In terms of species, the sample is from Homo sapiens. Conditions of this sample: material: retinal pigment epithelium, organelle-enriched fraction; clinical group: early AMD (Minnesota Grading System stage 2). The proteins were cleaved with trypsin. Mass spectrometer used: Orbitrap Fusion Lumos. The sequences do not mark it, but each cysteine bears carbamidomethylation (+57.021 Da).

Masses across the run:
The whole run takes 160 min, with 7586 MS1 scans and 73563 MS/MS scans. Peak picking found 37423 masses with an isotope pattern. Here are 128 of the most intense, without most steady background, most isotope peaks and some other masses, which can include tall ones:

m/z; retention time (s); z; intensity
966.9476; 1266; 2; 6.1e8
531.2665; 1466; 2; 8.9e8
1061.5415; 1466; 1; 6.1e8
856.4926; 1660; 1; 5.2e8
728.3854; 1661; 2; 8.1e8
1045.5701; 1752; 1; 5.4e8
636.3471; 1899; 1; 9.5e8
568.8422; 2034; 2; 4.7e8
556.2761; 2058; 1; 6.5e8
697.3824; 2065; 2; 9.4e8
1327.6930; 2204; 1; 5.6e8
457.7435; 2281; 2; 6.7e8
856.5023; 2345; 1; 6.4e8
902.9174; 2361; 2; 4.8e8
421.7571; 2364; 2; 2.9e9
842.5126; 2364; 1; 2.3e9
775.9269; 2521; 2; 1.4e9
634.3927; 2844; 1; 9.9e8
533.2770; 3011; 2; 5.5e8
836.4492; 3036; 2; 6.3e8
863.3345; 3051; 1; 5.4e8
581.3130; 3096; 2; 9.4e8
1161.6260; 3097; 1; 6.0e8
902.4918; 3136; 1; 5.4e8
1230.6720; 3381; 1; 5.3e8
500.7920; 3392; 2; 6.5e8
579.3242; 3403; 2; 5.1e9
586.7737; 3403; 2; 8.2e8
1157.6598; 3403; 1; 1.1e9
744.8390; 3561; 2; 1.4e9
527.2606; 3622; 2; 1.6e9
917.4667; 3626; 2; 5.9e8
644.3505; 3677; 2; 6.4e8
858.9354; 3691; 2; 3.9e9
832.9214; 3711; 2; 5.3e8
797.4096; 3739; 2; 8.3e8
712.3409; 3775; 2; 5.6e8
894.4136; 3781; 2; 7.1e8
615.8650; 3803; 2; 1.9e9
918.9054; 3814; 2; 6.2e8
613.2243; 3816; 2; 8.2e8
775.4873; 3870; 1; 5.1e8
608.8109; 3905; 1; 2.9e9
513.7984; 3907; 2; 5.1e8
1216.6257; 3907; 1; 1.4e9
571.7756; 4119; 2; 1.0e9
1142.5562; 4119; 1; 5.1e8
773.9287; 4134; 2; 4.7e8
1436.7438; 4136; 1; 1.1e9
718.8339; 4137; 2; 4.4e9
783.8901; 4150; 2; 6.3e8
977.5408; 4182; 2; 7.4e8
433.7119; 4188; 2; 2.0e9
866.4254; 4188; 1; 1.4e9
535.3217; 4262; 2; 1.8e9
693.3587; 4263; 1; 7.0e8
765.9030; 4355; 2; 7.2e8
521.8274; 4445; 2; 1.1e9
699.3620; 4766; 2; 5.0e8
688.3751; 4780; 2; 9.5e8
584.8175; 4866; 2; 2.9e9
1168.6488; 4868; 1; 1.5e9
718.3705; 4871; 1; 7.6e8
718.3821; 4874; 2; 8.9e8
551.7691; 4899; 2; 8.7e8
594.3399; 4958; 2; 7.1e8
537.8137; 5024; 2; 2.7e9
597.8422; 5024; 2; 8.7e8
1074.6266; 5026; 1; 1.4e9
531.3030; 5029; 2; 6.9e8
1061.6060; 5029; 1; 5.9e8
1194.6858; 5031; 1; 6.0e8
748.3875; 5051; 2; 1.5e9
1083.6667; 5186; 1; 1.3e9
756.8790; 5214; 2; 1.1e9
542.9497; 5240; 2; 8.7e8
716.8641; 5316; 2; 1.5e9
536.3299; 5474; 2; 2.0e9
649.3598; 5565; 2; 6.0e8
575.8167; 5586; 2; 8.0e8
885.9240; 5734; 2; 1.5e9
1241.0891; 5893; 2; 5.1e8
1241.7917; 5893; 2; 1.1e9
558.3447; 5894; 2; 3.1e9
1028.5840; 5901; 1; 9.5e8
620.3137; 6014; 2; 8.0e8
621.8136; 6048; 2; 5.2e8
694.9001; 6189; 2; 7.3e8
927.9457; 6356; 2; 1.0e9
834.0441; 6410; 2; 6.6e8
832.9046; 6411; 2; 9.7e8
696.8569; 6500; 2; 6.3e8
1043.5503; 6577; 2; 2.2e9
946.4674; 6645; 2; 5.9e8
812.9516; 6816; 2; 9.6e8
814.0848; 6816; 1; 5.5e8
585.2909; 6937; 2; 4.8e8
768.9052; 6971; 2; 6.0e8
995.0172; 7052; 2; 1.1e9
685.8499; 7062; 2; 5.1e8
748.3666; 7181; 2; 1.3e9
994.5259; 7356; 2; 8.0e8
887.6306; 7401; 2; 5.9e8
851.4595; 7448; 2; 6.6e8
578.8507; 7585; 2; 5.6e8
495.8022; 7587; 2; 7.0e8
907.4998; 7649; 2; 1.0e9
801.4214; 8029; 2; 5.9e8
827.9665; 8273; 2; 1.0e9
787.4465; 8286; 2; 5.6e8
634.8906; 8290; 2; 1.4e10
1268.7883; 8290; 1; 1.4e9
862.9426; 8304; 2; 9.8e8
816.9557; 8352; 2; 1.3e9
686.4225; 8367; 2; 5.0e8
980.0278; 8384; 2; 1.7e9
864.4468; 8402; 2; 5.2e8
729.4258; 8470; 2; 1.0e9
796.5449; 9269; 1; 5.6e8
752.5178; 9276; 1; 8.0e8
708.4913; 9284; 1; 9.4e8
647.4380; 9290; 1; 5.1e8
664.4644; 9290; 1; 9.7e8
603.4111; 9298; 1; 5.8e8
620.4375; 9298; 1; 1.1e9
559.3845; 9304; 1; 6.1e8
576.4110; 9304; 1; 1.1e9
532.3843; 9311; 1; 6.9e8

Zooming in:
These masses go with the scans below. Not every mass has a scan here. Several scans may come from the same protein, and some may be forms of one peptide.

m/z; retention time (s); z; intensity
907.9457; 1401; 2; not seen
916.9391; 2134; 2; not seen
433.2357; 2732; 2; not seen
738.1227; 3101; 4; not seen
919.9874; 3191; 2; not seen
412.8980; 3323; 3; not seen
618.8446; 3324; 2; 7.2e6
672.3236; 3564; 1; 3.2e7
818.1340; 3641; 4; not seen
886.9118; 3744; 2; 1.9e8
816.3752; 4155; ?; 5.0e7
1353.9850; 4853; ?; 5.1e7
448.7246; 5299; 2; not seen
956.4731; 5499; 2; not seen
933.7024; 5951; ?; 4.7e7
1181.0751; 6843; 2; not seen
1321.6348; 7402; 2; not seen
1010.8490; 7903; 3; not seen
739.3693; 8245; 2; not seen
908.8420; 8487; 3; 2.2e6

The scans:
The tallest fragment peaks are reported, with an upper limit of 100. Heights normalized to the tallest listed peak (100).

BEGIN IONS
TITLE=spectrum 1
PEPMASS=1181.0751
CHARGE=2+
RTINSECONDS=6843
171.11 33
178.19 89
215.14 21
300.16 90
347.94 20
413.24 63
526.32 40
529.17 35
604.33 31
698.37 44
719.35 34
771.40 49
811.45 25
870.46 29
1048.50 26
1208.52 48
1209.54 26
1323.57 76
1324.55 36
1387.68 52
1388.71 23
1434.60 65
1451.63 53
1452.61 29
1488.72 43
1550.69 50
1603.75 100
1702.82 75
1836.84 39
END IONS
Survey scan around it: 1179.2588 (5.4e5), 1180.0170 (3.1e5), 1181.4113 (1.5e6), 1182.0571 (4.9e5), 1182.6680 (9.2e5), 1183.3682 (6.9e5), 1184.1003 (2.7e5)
Proposed peptides:
  AVELLGDIVQN(+0.98)CSLEDSQIEK (prob. 98%)
Peak assignments: 171.11 = b(2)+, 300.16 = b(3)+, 413.24 = b(4)+, 526.32 = b(5)+, 604.33 = y(5)+, 698.37 = b(7)+, 719.35 = y(6)+, 811.45 = b(8)+, 1048.50 = y(9)+, 1323.57 = y(11)+, 1434.60 = y(12)-NH3+, 1451.63 = y(12)+, 1550.69 = y(13)+

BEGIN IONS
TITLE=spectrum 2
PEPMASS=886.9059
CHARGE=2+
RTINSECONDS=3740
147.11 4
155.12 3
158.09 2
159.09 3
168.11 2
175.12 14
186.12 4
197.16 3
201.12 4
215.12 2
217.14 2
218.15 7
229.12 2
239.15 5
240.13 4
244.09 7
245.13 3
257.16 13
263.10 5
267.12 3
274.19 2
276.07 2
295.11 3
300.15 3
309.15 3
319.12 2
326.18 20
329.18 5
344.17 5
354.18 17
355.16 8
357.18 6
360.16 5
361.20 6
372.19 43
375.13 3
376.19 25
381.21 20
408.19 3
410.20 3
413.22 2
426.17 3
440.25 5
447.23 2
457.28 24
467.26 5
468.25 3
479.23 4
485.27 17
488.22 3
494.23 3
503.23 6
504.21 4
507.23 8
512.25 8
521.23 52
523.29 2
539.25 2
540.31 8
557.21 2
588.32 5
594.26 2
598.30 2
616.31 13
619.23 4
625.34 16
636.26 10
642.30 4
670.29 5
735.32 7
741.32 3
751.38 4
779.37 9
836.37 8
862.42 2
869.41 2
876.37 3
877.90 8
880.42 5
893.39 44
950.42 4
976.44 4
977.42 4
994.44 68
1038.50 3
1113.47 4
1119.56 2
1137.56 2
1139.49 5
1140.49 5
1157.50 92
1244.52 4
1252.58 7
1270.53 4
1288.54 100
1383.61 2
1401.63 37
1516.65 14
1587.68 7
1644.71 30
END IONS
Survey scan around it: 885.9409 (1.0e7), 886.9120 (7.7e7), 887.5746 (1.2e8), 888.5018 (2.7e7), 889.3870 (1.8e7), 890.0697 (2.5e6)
Proposed peptides:
  KGADIMYTGTVDCWR (prob. 99%)
Peak assignments: 158.09 = y(1)-NH3+, 159.09 = W immonium, 168.11 = b(2)-H2O+, 175.12 = y(1)+, 186.12 = b(2)+, 201.12 = int(TV), 217.14 = int(IM-CO), 229.12 = int(DI), 239.15 = b(3)-H2O+, 240.13 = b(3)-NH3+, 244.09 = int(GAD), 245.13 = int(IM), 257.16 = b(3)+, 267.12 = int(MY-CO), 276.07 = int(DC), 295.11 = int(MY), 300.15 = int(ADI), 344.17 = y(2)-NH3+, 354.18 = b(4)-H2O+, 355.16 = b(4)-NH3+, 357.18 = int(GADI), 360.16 = int(DIM), 361.20 = y(2)+, 372.19 = b(4)+, 375.13 = int(VDC), 408.19 = int(IMY), 457.28 = a(5)+, 467.26 = b(5)-H2O+, 468.25 = b(5)-NH3+, 485.27 = b(5)+, 521.23 = y(3)+, 588.32 = a(6)+, 598.30 = b(6)-H2O+, 616.31 = b(6)+, 619.23 = y(4)-NH3+, 636.26 = y(4)+, 735.32 = y(5)+, 751.38 = a(7)+, 779.37 = b(7)+, 836.37 = y(6)+, 862.42 = b(8)-H2O+, 876.37 = y(7)-NH3+, 877.90 = parent-H2O++, 880.42 = b(8)+, 893.39 = y(7)+, 976.44 = y(8)-H2O+, 977.42 = y(8)-NH3+, 994.44 = y(8)+, 1038.50 = b(10)+, 1119.56 = b(11)-H2O+, 1137.56 = b(11)+, 1139.49 = y(9)-H2O+, 1140.49 = y(9)-H2O+ iso1, 1157.50 = y(9)+, 1252.58 = b(12)+, 1270.53 = y(10)-H2O+, 1288.54 = y(10)+, 1383.61 = y(11)-H2O+, 1401.63 = y(11)+, 1516.65 = y(12)+, 1587.68 = y(13)+, 1644.71 = y(14)+

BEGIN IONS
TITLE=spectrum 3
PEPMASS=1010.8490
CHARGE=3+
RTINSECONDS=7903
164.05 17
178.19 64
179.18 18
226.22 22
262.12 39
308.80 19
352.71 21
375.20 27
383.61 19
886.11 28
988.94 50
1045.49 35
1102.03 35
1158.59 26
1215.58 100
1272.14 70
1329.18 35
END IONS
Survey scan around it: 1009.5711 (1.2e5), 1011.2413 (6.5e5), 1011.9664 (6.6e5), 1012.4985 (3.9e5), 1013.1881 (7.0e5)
Proposed peptides:
  GGFLLLGGLLLHCCACGAVMRPPPGPGPR (prob. 90%)
Peak assignments: 262.12 = b(3)+, 375.20 = b(4)+, 988.94 = y(18)++, 1045.49 = y(19)++, 1102.03 = y(20)++, 1158.59 = y(21)++, 1215.58 = y(23)++, 1272.14 = y(24)++

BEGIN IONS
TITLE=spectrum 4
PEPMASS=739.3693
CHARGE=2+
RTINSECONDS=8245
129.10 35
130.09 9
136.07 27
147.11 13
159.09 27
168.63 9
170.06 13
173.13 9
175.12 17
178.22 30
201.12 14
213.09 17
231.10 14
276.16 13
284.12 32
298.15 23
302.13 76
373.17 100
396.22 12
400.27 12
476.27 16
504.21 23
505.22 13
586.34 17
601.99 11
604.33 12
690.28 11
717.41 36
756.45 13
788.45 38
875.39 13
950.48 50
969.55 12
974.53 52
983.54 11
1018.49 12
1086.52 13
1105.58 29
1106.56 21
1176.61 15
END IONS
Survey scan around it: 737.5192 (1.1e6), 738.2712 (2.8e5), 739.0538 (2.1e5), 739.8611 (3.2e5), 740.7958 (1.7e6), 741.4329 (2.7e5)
Proposed peptides:
  (+27.99)-TTAAMWALQTVEK (prob. 75%)
  TT(+27.99)AAMWALQTVEK (prob. 5%)
  T(+27.99)TAAMWALQTVEK (prob. 5%)
The peaks do not settle the modification site.
Peak assignments (top candidate): 129.10 = y(1)-H2O+, 130.09 = y(1)-NH3+, 147.11 = y(1)+, 159.09 = W immonium, 173.13 = int(TV-CO), 201.12 = int(TV), 213.09 = b(2)-H2O+, 231.10 = b(2)+, 276.16 = y(2)+, 284.12 = b(3)-H2O+, 302.13 = b(3)+, 373.17 = b(4)+, 476.27 = y(4)+, 504.21 = b(5)+, 604.33 = y(5)+, 690.28 = b(6)+, 717.41 = y(6)+, 788.45 = y(7)+, 974.53 = y(8)+, 1105.58 = y(9)+, 1176.61 = y(10)+

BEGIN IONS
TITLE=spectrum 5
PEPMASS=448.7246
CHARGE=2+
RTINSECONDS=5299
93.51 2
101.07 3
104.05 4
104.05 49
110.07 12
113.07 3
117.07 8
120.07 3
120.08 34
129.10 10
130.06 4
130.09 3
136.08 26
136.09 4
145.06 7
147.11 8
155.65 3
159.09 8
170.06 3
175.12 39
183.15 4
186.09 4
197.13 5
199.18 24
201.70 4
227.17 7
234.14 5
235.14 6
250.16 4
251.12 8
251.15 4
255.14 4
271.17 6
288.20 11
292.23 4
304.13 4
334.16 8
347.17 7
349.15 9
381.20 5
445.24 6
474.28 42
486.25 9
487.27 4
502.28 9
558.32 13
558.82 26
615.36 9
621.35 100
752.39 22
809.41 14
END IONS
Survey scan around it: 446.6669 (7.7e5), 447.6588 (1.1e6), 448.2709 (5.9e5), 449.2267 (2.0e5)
Proposed peptides:
  SGMFWLR (prob. 99%)
Peak assignments: 104.05 = M immonium, 117.07 = a(2)+, 120.08 = F immonium, 145.06 = b(2)+, 159.09 = W immonium, 175.12 = y(1)+, 271.17 = y(2)-NH3+, 288.20 = y(2)+, 334.16 = int(FW), 474.28 = y(3)+, 621.35 = y(4)+, 752.39 = y(5)+, 809.41 = y(6)+

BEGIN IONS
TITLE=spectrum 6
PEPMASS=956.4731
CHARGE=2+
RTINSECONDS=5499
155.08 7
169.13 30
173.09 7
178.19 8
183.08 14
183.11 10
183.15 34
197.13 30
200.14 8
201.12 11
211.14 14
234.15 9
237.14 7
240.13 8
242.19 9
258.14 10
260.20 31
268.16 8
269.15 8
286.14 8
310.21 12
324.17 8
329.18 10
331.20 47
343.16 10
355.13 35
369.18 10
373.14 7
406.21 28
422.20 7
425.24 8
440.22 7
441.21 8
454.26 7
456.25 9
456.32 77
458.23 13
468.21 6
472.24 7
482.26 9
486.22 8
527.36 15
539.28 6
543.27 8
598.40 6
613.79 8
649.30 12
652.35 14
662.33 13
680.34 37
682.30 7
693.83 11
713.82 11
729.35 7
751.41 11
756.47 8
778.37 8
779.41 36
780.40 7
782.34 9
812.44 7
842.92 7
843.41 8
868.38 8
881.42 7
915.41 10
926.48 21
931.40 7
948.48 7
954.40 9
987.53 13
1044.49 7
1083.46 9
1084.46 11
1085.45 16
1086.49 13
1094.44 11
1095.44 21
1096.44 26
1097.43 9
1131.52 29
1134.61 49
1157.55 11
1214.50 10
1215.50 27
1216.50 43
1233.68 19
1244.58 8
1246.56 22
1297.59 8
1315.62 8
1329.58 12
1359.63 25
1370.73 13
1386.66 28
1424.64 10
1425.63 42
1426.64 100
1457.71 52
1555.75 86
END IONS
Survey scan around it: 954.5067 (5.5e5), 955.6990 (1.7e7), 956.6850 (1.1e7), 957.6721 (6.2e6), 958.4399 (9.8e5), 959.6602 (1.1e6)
Proposed peptides:
  DLKPVLDSYVFNDGSSR (prob. 90%)
Peak assignments: 201.12 = a(2)+, 406.21 = y(4)+, 441.21 = y(8)++, 454.26 = b(4)+, 778.37 = y(14)++, 782.34 = y(7)+, 881.42 = y(8)+, 1044.49 = y(9)+, 1131.52 = y(10)+, 1246.56 = y(11)+, 1359.63 = y(12)+, 1555.75 = y(14)+
Looks chimeric with: VGADLSHVFCASAAAPVIK (2+, m/z 957.00): 260.20 = y(2)+, 456.25 = b(5)+, 456.32 = y(4)+, 527.36 = y(5)+, 598.40 = y(6)+, 680.34 = b(7)+, 756.47 = y(8)+, 779.41 = b(8)+, 926.48 = b(9)+, 987.53 = y(10)+, 1134.61 = y(11)+, 1157.55 = b(11)+, 1233.68 = y(12)+, 1244.58 = b(12)+, 1315.62 = b(13)+, 1370.73 = y(13)+, 1386.66 = b(14)+

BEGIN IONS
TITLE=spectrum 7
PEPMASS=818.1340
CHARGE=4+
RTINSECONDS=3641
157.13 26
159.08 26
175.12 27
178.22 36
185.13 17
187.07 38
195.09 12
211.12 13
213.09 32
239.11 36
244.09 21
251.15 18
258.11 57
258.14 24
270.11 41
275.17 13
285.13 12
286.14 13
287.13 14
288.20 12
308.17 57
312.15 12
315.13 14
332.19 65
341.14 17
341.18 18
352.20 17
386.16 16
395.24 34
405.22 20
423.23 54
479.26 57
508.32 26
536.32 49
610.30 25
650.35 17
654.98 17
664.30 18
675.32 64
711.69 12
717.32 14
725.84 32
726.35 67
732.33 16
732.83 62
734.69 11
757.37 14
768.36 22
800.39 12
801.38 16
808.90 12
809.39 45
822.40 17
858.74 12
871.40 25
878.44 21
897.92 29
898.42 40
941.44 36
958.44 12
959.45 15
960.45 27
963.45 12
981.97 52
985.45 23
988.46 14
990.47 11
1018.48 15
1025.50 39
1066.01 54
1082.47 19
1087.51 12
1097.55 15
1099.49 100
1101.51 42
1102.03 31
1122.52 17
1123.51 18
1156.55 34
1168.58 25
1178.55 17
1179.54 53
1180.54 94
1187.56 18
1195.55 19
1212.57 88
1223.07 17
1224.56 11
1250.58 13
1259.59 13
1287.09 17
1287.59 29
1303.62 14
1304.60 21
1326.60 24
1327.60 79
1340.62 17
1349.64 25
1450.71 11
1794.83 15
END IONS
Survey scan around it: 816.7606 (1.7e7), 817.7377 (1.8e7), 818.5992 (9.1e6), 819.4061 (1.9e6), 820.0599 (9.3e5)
Proposed peptides:
  DAAAGPDVGAAGDAPAPAPNKDGDAGVGSGHWELR (prob. 90%)
Peak assignments: 159.08 = a(2)+, 175.12 = y(1)+, 187.07 = b(2)+, 258.11 = b(3)+, 288.20 = y(2)+, 386.16 = b(5)+, 654.98 = y(19)+++, 734.69 = y(22)+++, 897.92 = y(17)++, 898.42 = y(17)++ iso1, 941.44 = y(8)+, 981.97 = y(19)++, 1066.01 = y(21)++, 1097.55 = y(10)+, 1168.58 = y(11)+, 1178.55 = y(24)-H2O++, 1187.56 = y(24)++, 1223.07 = y(25)++, 1287.09 = y(27)++, 1287.59 = y(27)++ iso1, 1340.62 = y(13)+, 1794.83 = y(17)+
Looks chimeric with: AITHLNNNFMFGQK (2+, m/z 817.91): 185.13 = b(2)+, 275.17 = y(2)+, 332.19 = y(3)+, 423.23 = b(4)+, 479.26 = y(4)+, 536.32 = b(5)+, 610.30 = y(5)+, 650.35 = b(6)+, 757.37 = y(6)+, 878.44 = b(8)+, 985.45 = y(8)+, 1025.50 = b(9)+, 1099.49 = y(9)+, 1156.55 = b(10)+, 1212.57 = y(10)+, 1303.62 = b(11)+, 1349.64 = y(11)+

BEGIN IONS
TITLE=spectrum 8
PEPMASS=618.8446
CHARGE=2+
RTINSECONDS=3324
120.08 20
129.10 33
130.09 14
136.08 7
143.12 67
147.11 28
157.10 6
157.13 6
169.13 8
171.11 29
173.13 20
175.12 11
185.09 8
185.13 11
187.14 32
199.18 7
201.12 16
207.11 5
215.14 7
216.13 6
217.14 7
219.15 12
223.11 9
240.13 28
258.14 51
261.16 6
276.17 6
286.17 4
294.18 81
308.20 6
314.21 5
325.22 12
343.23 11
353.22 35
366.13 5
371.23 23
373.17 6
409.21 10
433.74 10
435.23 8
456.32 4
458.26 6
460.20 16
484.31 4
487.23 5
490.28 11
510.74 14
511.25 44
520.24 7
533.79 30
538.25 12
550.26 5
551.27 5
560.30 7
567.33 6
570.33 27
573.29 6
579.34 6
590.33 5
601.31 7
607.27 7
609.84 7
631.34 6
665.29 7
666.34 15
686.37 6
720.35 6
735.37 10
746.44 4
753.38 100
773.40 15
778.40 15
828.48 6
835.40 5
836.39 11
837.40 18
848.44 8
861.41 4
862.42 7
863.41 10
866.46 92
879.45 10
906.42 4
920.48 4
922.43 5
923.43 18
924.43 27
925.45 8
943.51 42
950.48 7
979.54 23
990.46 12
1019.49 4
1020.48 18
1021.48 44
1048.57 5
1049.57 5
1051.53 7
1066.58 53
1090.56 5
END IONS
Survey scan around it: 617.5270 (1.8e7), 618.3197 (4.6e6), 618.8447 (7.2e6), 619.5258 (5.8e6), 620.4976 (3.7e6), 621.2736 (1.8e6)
Proposed peptides:
  GLSLISKEDFK (prob. 99%)
Peak assignments: 120.08 = F immonium, 129.10 = y(1)-H2O+, 130.09 = y(1)-NH3+, 143.12 = a(2)+, 147.11 = y(1)+, 171.11 = b(2)+, 173.13 = int(LS-CO), 201.12 = int(LS), 216.13 = int(SK), 240.13 = b(3)-H2O+, 258.14 = b(3)+, 276.17 = y(2)-H2O+, 294.18 = y(2)+, 314.21 = int(LSL), 343.23 = a(4)+, 353.22 = b(4)-H2O+, 371.23 = b(4)+, 373.17 = int(KED), 409.21 = y(3)+, 433.74 = y(7)++, 456.32 = a(5)+, 460.20 = int(SKED), 484.31 = b(5)+, 490.28 = y(8)++, 520.24 = y(4)-H2O+, 533.79 = y(9)++, 538.25 = y(4)+, 590.33 = y(10)++, 609.84 = parent-H2O++, 666.34 = y(5)+, 735.37 = y(6)-H2O+, 753.38 = y(6)+, 828.48 = b(8)+, 848.44 = y(7)-H2O+, 866.46 = y(7)+, 943.51 = b(9)+, 979.54 = y(8)+, 1048.57 = y(9)-H2O+, 1049.57 = y(9)-H2O+ iso1, 1066.58 = y(9)+
Looks chimeric with: LATATFAGIENK (2+, m/z 618.33): 185.13 = b(2)+, 261.16 = y(2)+, 286.17 = b(3)+, 458.26 = b(5)+, 560.30 = y(5)+, 631.34 = y(6)+, 778.40 = y(7)+, 879.45 = y(8)+

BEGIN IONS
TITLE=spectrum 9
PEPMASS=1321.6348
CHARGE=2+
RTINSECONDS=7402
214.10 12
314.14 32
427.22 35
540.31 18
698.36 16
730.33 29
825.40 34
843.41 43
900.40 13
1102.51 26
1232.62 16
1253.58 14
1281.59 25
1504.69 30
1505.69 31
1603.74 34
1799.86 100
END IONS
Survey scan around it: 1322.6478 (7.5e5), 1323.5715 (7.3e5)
Proposed peptides:
  LTSDPTDIPVVCLESDN(-17.03)GNIMIQK (prob. 15%)
  LTSDPTDIPVVCLESDNGN(-17.03)IMIQK (prob. 15%)
  LTSDPTDIPVVCLESDNGNIMIQ(-17.03)K (prob. 5%)
The peaks do not settle the modification site.
Peak assignments (top candidate): 314.14 = int(DPT), 427.22 = int(PTDI), 730.33 = b(7)+, 825.40 = b(8)-H2O+, 843.41 = b(8)+, 1102.51 = y(10)+, 1504.69 = y(13)+, 1505.69 = y(13)+ iso1, 1603.74 = y(14)+, 1799.86 = y(16)+

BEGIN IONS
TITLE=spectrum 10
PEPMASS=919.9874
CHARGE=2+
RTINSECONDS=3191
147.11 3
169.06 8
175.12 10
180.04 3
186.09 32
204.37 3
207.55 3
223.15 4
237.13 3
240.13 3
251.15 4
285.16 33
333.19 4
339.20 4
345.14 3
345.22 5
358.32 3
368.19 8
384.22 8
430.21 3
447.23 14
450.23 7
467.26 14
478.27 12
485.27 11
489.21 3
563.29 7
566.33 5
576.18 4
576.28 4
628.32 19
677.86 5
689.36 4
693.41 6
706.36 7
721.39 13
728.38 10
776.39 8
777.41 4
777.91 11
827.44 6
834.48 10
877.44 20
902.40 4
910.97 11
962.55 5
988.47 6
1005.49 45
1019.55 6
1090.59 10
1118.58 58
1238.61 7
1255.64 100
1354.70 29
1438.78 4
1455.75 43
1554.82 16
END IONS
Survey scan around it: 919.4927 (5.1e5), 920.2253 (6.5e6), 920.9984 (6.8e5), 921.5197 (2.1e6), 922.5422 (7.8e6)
Proposed peptides:
  GQVVTVHLQTSLENGTR (prob. 99%)
Peak assignments: 169.06 = b(2)-NH3+, 175.12 = y(1)+, 186.09 = b(2)+, 223.15 = int(HL-CO), 237.13 = int(VH), 251.15 = int(HL), 285.16 = b(3)+, 333.19 = y(3)+, 384.22 = b(4)+, 430.21 = y(4)-NH3+, 447.23 = y(4)+, 467.26 = b(5)-H2O+, 485.27 = b(5)+, 566.33 = b(6)-H2O+, 576.28 = y(5)+, 628.32 = y(11)++, 677.86 = y(12)++, 689.36 = y(6)+, 693.41 = a(7)+, 721.39 = b(7)+, 728.38 = y(13)++, 776.39 = y(7)+, 777.91 = y(14)++, 827.44 = y(15)++, 834.48 = b(8)+, 877.44 = y(8)+, 910.97 = parent-H2O++, 962.55 = b(9)+, 988.47 = y(9)-NH3+, 1005.49 = y(9)+, 1118.58 = y(10)+, 1238.61 = y(11)-NH3+, 1255.64 = y(11)+, 1354.70 = y(12)+, 1455.75 = y(13)+, 1554.82 = y(14)+

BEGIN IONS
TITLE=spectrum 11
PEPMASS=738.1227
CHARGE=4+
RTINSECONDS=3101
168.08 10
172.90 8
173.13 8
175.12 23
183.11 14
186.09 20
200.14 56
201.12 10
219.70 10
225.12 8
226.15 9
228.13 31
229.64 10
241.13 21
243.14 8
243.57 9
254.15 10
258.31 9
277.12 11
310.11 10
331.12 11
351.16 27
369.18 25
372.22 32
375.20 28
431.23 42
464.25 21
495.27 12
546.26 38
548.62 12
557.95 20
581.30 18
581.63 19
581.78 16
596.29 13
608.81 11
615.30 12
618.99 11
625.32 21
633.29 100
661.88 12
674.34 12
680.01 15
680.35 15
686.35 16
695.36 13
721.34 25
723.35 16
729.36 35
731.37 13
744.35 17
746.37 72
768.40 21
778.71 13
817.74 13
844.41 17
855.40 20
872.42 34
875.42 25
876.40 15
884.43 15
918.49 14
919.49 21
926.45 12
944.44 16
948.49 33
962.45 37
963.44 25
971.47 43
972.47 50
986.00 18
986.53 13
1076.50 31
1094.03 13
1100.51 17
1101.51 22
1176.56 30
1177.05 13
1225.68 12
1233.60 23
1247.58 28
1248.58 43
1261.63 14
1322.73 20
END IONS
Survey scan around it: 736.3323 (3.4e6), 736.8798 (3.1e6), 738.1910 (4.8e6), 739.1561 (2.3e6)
Proposed peptides:
  QGLSLVNGH(+15.99)VGHSHHLALNSELSDQAGR (prob. 10%)
  QGLSLVNGHVGHSHH(+15.99)LALNSELSDQAGR (prob. 10%)
  QGLSLVNGHVGH(+15.99)SHHLALNSELSDQAGR (prob. 10%)
  QGLSLVNGHVGHSH(+15.99)HLALNSELSDQAGR (prob. 10%)
The peaks do not settle the modification site.
Peak assignments (top candidate): 168.08 = b(2)-H2O+, 175.12 = y(1)+, 186.09 = b(2)+, 331.12 = int(NSE), 369.18 = b(4)-NH3+, 431.23 = y(4)+, 546.26 = y(5)+, 633.29 = y(6)+, 729.36 = y(7)-NH3+, 746.37 = y(7)+, 817.74 = y(23)+++, 875.42 = y(8)+, 884.43 = y(25)+++, 944.44 = y(9)-H2O+, 962.45 = y(9)+, 986.00 = b(19)-NH3++, 1076.50 = y(10)+, 1094.03 = b(21)-NH3++, 1176.56 = y(22)++

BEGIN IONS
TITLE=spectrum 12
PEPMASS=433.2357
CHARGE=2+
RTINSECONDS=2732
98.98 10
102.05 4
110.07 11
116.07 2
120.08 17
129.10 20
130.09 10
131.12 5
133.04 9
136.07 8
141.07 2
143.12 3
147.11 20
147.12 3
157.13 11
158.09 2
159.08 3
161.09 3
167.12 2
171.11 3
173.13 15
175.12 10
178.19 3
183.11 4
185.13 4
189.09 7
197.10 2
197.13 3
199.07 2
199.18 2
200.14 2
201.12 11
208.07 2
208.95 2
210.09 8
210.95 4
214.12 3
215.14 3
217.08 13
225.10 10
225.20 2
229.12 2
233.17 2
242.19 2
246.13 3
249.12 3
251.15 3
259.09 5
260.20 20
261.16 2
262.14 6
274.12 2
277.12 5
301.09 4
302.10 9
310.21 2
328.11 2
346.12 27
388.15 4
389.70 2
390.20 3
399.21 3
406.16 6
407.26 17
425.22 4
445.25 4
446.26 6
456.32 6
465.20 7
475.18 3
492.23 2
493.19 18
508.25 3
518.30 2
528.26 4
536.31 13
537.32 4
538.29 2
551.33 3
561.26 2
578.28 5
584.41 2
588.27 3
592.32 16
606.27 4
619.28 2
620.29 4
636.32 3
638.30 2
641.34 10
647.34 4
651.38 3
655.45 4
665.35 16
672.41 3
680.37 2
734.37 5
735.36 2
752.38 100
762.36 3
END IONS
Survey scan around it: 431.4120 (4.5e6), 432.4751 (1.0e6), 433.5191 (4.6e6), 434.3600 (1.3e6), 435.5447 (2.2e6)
Proposed peptides:
  ISEEFLK (prob. 99%)
Peak assignments: 102.05 = E immonium, 120.08 = F immonium, 129.10 = y(1)-H2O+, 130.09 = y(1)-NH3+, 147.11 = y(1)+, 173.13 = a(2)+, 183.11 = b(2)-H2O+, 201.12 = b(2)+, 242.19 = y(2)-H2O+, 260.20 = y(2)+, 328.11 = int(SEE-H2O), 346.12 = int(SEE), 388.15 = int(EEF-H2O), 390.20 = int(EFL), 406.16 = int(EEF), 407.26 = y(3)+, 493.19 = int(SEEF), 518.30 = y(4)-H2O+, 536.31 = y(4)+, 578.28 = a(5)+, 588.27 = b(5)-H2O+, 606.27 = b(5)+, 647.34 = y(5)-H2O+, 665.35 = y(5)+, 734.37 = y(6)-H2O+, 735.36 = y(6)-NH3+, 752.38 = y(6)+

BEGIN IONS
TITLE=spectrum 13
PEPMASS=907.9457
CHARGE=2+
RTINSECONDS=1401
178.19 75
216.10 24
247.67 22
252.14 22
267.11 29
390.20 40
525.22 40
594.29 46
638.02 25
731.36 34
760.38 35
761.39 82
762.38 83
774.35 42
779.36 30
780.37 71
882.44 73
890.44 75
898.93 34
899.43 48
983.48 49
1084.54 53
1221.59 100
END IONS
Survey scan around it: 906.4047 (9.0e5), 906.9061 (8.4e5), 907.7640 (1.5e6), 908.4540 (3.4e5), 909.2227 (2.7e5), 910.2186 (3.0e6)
Proposed peptides:
  SQLGAHHTTPVGD(-18.01)GAAGTR (prob. 25%)
  SQLGAHHTTPVGDGAAGT(-18.01)R (prob. 10%)
The peaks do not settle the modification site.
Peak assignments (top candidate): 216.10 = b(2)+, 594.29 = b(6)+, 731.36 = b(7)+, 882.44 = y(10)+, 898.93 = parent-H2O++, 899.43 = parent-NH3++, 983.48 = y(11)+, 1084.54 = y(12)+, 1221.59 = y(13)+

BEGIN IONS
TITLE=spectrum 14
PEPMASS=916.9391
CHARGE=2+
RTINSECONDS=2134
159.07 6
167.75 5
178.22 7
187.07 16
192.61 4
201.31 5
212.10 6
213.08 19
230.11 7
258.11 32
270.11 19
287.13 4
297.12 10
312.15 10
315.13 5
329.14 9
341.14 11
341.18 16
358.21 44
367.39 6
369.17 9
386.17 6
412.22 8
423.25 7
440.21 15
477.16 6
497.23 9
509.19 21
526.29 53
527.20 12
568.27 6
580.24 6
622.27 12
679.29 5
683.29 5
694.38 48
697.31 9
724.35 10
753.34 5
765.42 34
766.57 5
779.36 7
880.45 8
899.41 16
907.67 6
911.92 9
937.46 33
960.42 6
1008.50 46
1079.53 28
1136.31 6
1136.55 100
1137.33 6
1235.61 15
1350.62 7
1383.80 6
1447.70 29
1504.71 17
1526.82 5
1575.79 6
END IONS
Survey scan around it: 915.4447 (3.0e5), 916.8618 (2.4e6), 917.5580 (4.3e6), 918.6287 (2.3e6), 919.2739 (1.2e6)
Against scan 7, this peptide measures about 1436.64 Da lighter. Shared peaks include that scan's b(2)+, b(3)+ and b(5)+.
Proposed peptides:
  DAAAGPDVGAAGDAPAPAPNK (prob. 99%)
Peak assignments: 159.07 = a(2)+, 187.07 = b(2)+, 212.10 = int(PN), 213.08 = int(PD), 230.11 = a(3)+, 258.11 = b(3)+, 270.11 = int(GPD), 312.15 = int(PDV), 315.13 = int(AAGD), 329.14 = b(4)+, 341.14 = int(AGPD), 341.18 = y(3)-NH3+, 358.21 = y(3)+, 369.17 = int(GPDV), 386.17 = b(5)+, 412.22 = y(4)-NH3+, 440.21 = int(PDVGA), 526.29 = y(5)+, 580.24 = b(7)-H2O+, 679.29 = b(8)-H2O+, 694.38 = y(7)+, 697.31 = b(8)+, 724.35 = y(16)++, 765.42 = y(8)+, 880.45 = y(9)+, 937.46 = y(10)+, 1008.50 = y(11)+, 1079.53 = y(12)+, 1136.55 = y(13)+, 1235.61 = y(14)+, 1447.70 = y(16)+, 1504.71 = y(17)+

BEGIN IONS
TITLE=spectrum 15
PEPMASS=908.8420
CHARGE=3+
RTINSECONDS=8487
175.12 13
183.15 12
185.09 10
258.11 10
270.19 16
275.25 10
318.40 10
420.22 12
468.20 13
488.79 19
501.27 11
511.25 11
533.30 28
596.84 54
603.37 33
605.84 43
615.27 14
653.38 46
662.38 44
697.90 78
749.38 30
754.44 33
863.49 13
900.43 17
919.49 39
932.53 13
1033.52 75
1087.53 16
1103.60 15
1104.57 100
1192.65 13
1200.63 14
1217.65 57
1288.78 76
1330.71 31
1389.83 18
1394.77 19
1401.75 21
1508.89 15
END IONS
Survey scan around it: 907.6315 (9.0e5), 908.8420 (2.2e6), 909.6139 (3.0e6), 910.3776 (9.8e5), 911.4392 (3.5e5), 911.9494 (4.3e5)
Proposed peptides:
  LRPHVPYLFSLALLANGLTDLSSAR (prob. 99%)
Peak assignments: 175.12 = y(1)+, 420.22 = y(4)+, 488.79 = b(8)++, 511.25 = int(YLFS), 533.30 = y(5)+, 596.84 = b(10)-H2O++, 603.37 = b(5)+, 605.84 = b(10)++, 653.38 = b(11)-H2O++, 662.38 = b(11)++, 697.90 = b(12)++, 749.38 = y(7)+, 754.44 = b(13)++, 863.49 = b(7)+, 919.49 = y(9)+, 1033.52 = y(10)+, 1087.53 = y(11)-NH3+, 1104.57 = y(11)+, 1192.65 = b(10)-H2O+, 1200.63 = y(12)-NH3+, 1217.65 = y(12)+

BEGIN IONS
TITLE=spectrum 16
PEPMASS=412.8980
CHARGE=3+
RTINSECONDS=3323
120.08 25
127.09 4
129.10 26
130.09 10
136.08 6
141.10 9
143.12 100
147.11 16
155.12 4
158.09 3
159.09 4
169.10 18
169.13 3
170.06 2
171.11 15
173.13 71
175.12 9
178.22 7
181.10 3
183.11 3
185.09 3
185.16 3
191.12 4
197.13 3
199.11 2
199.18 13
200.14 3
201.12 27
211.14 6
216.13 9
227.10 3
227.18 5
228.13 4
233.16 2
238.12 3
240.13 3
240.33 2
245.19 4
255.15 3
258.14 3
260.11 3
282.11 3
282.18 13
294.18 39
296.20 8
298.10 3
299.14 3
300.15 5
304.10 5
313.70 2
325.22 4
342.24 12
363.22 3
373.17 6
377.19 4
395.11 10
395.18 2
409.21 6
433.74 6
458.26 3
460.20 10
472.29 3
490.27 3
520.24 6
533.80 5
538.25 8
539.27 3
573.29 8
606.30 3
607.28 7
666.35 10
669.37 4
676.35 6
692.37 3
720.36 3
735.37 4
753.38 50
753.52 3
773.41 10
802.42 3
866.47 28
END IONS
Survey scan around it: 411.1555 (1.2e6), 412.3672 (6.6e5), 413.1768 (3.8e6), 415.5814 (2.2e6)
The same neutral mass as scan 8, at another charge and at about the same time. Shared peaks include scan 8's y(3)+, y(4)+, y(5)+, y(6)+, y(7)+, y(7)++, y(8)++ and y(9)++.
Proposed peptides:
  GLSLISKEDFK (prob. 99%)
Peak assignments: 120.08 = F immonium, 129.10 = y(1)-H2O+, 130.09 = y(1)-NH3+, 143.12 = a(2)+, 147.11 = y(1)+, 171.11 = b(2)+, 173.13 = int(LS-CO), 183.11 = int(LS-H2O), 199.18 = int(LI-CO), 201.12 = int(LS), 216.13 = int(SK), 227.18 = int(LI), 240.13 = b(3)-H2O+, 258.14 = b(3)+, 294.18 = y(2)+, 373.17 = int(KED), 377.19 = y(6)++, 409.21 = y(3)+, 433.74 = y(7)++, 460.20 = int(SKED), 490.27 = y(8)++, 520.24 = y(4)-H2O+, 533.80 = y(9)++, 538.25 = y(4)+, 666.35 = y(5)+, 735.37 = y(6)-H2O+, 753.38 = y(6)+, 866.47 = y(7)+

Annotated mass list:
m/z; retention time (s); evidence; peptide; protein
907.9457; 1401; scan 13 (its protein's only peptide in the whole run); SQLGAHHTTPVGD(-18.01)GAAGTR (only a guess); TMEM41B, if the peptide is right (rests on one peptide)
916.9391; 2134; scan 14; DAAAGPDVGAAGDAPAPAPNK; DGAT1
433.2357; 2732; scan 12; ISEEFLK; SLC7A2 (or a close relative)
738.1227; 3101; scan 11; QGLSLVNGH(+15.99)VGHSHHLALNSELSDQAGR (only a guess); SLC39A12, if the peptide is right
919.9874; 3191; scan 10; GQVVTVHLQTSLENGTR; FKBP8
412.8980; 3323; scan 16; GLSLISKEDFK; SLC39A12
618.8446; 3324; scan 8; GLSLISKEDFK; SLC39A12
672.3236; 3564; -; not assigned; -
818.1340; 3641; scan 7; DAAAGPDVGAAGDAPAPAPNKDGDAGVGSGHWELR; DGAT1
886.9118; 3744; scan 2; KGADIMYTGTVDCWR; SLC25A4 (or a close relative)
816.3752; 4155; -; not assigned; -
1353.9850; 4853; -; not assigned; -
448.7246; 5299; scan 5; SGMFWLR; UQCRC1
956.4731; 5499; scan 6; DLKPVLDSYVFNDGSSR; TSG101
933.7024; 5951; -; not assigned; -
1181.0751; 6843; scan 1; AVELLGDIVQN(+0.98)CSLEDSQIEK; UQCRC1
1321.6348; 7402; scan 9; LTSDPTDIPVVCLESDN(-17.03)GNIMIQK (only a guess); LAMTOR5, if the peptide is right
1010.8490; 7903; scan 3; GGFLLLGGLLLHCCACGAVMRPPPGPGPR; SLC16A8
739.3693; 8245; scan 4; (+27.99)-TTAAMWALQTVEK (site uncertain); TMEM205
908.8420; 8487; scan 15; LRPHVPYLFSLALLANGLTDLSSAR; SLC16A8

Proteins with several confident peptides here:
- Scans 1 and 5: 2 peptides of Cytochrome b-c1 complex subunit 1, mitochondrial (UQCRC1, P31930). These scans cover residues 143-163 and 473-479 of its 480 residues.
- Scans 3 and 15: 2 peptides of Monocarboxylate transporter 3 (SLC16A8, O95907). These scans cover residues 175-203 and 315-339 of its 504 residues.
- Scans 7 and 14: 2 peptides of Diacylglycerol O-acyltransferase 1 (DGAT1, O75907). These scans cover residues 33-67 of its 488 residues.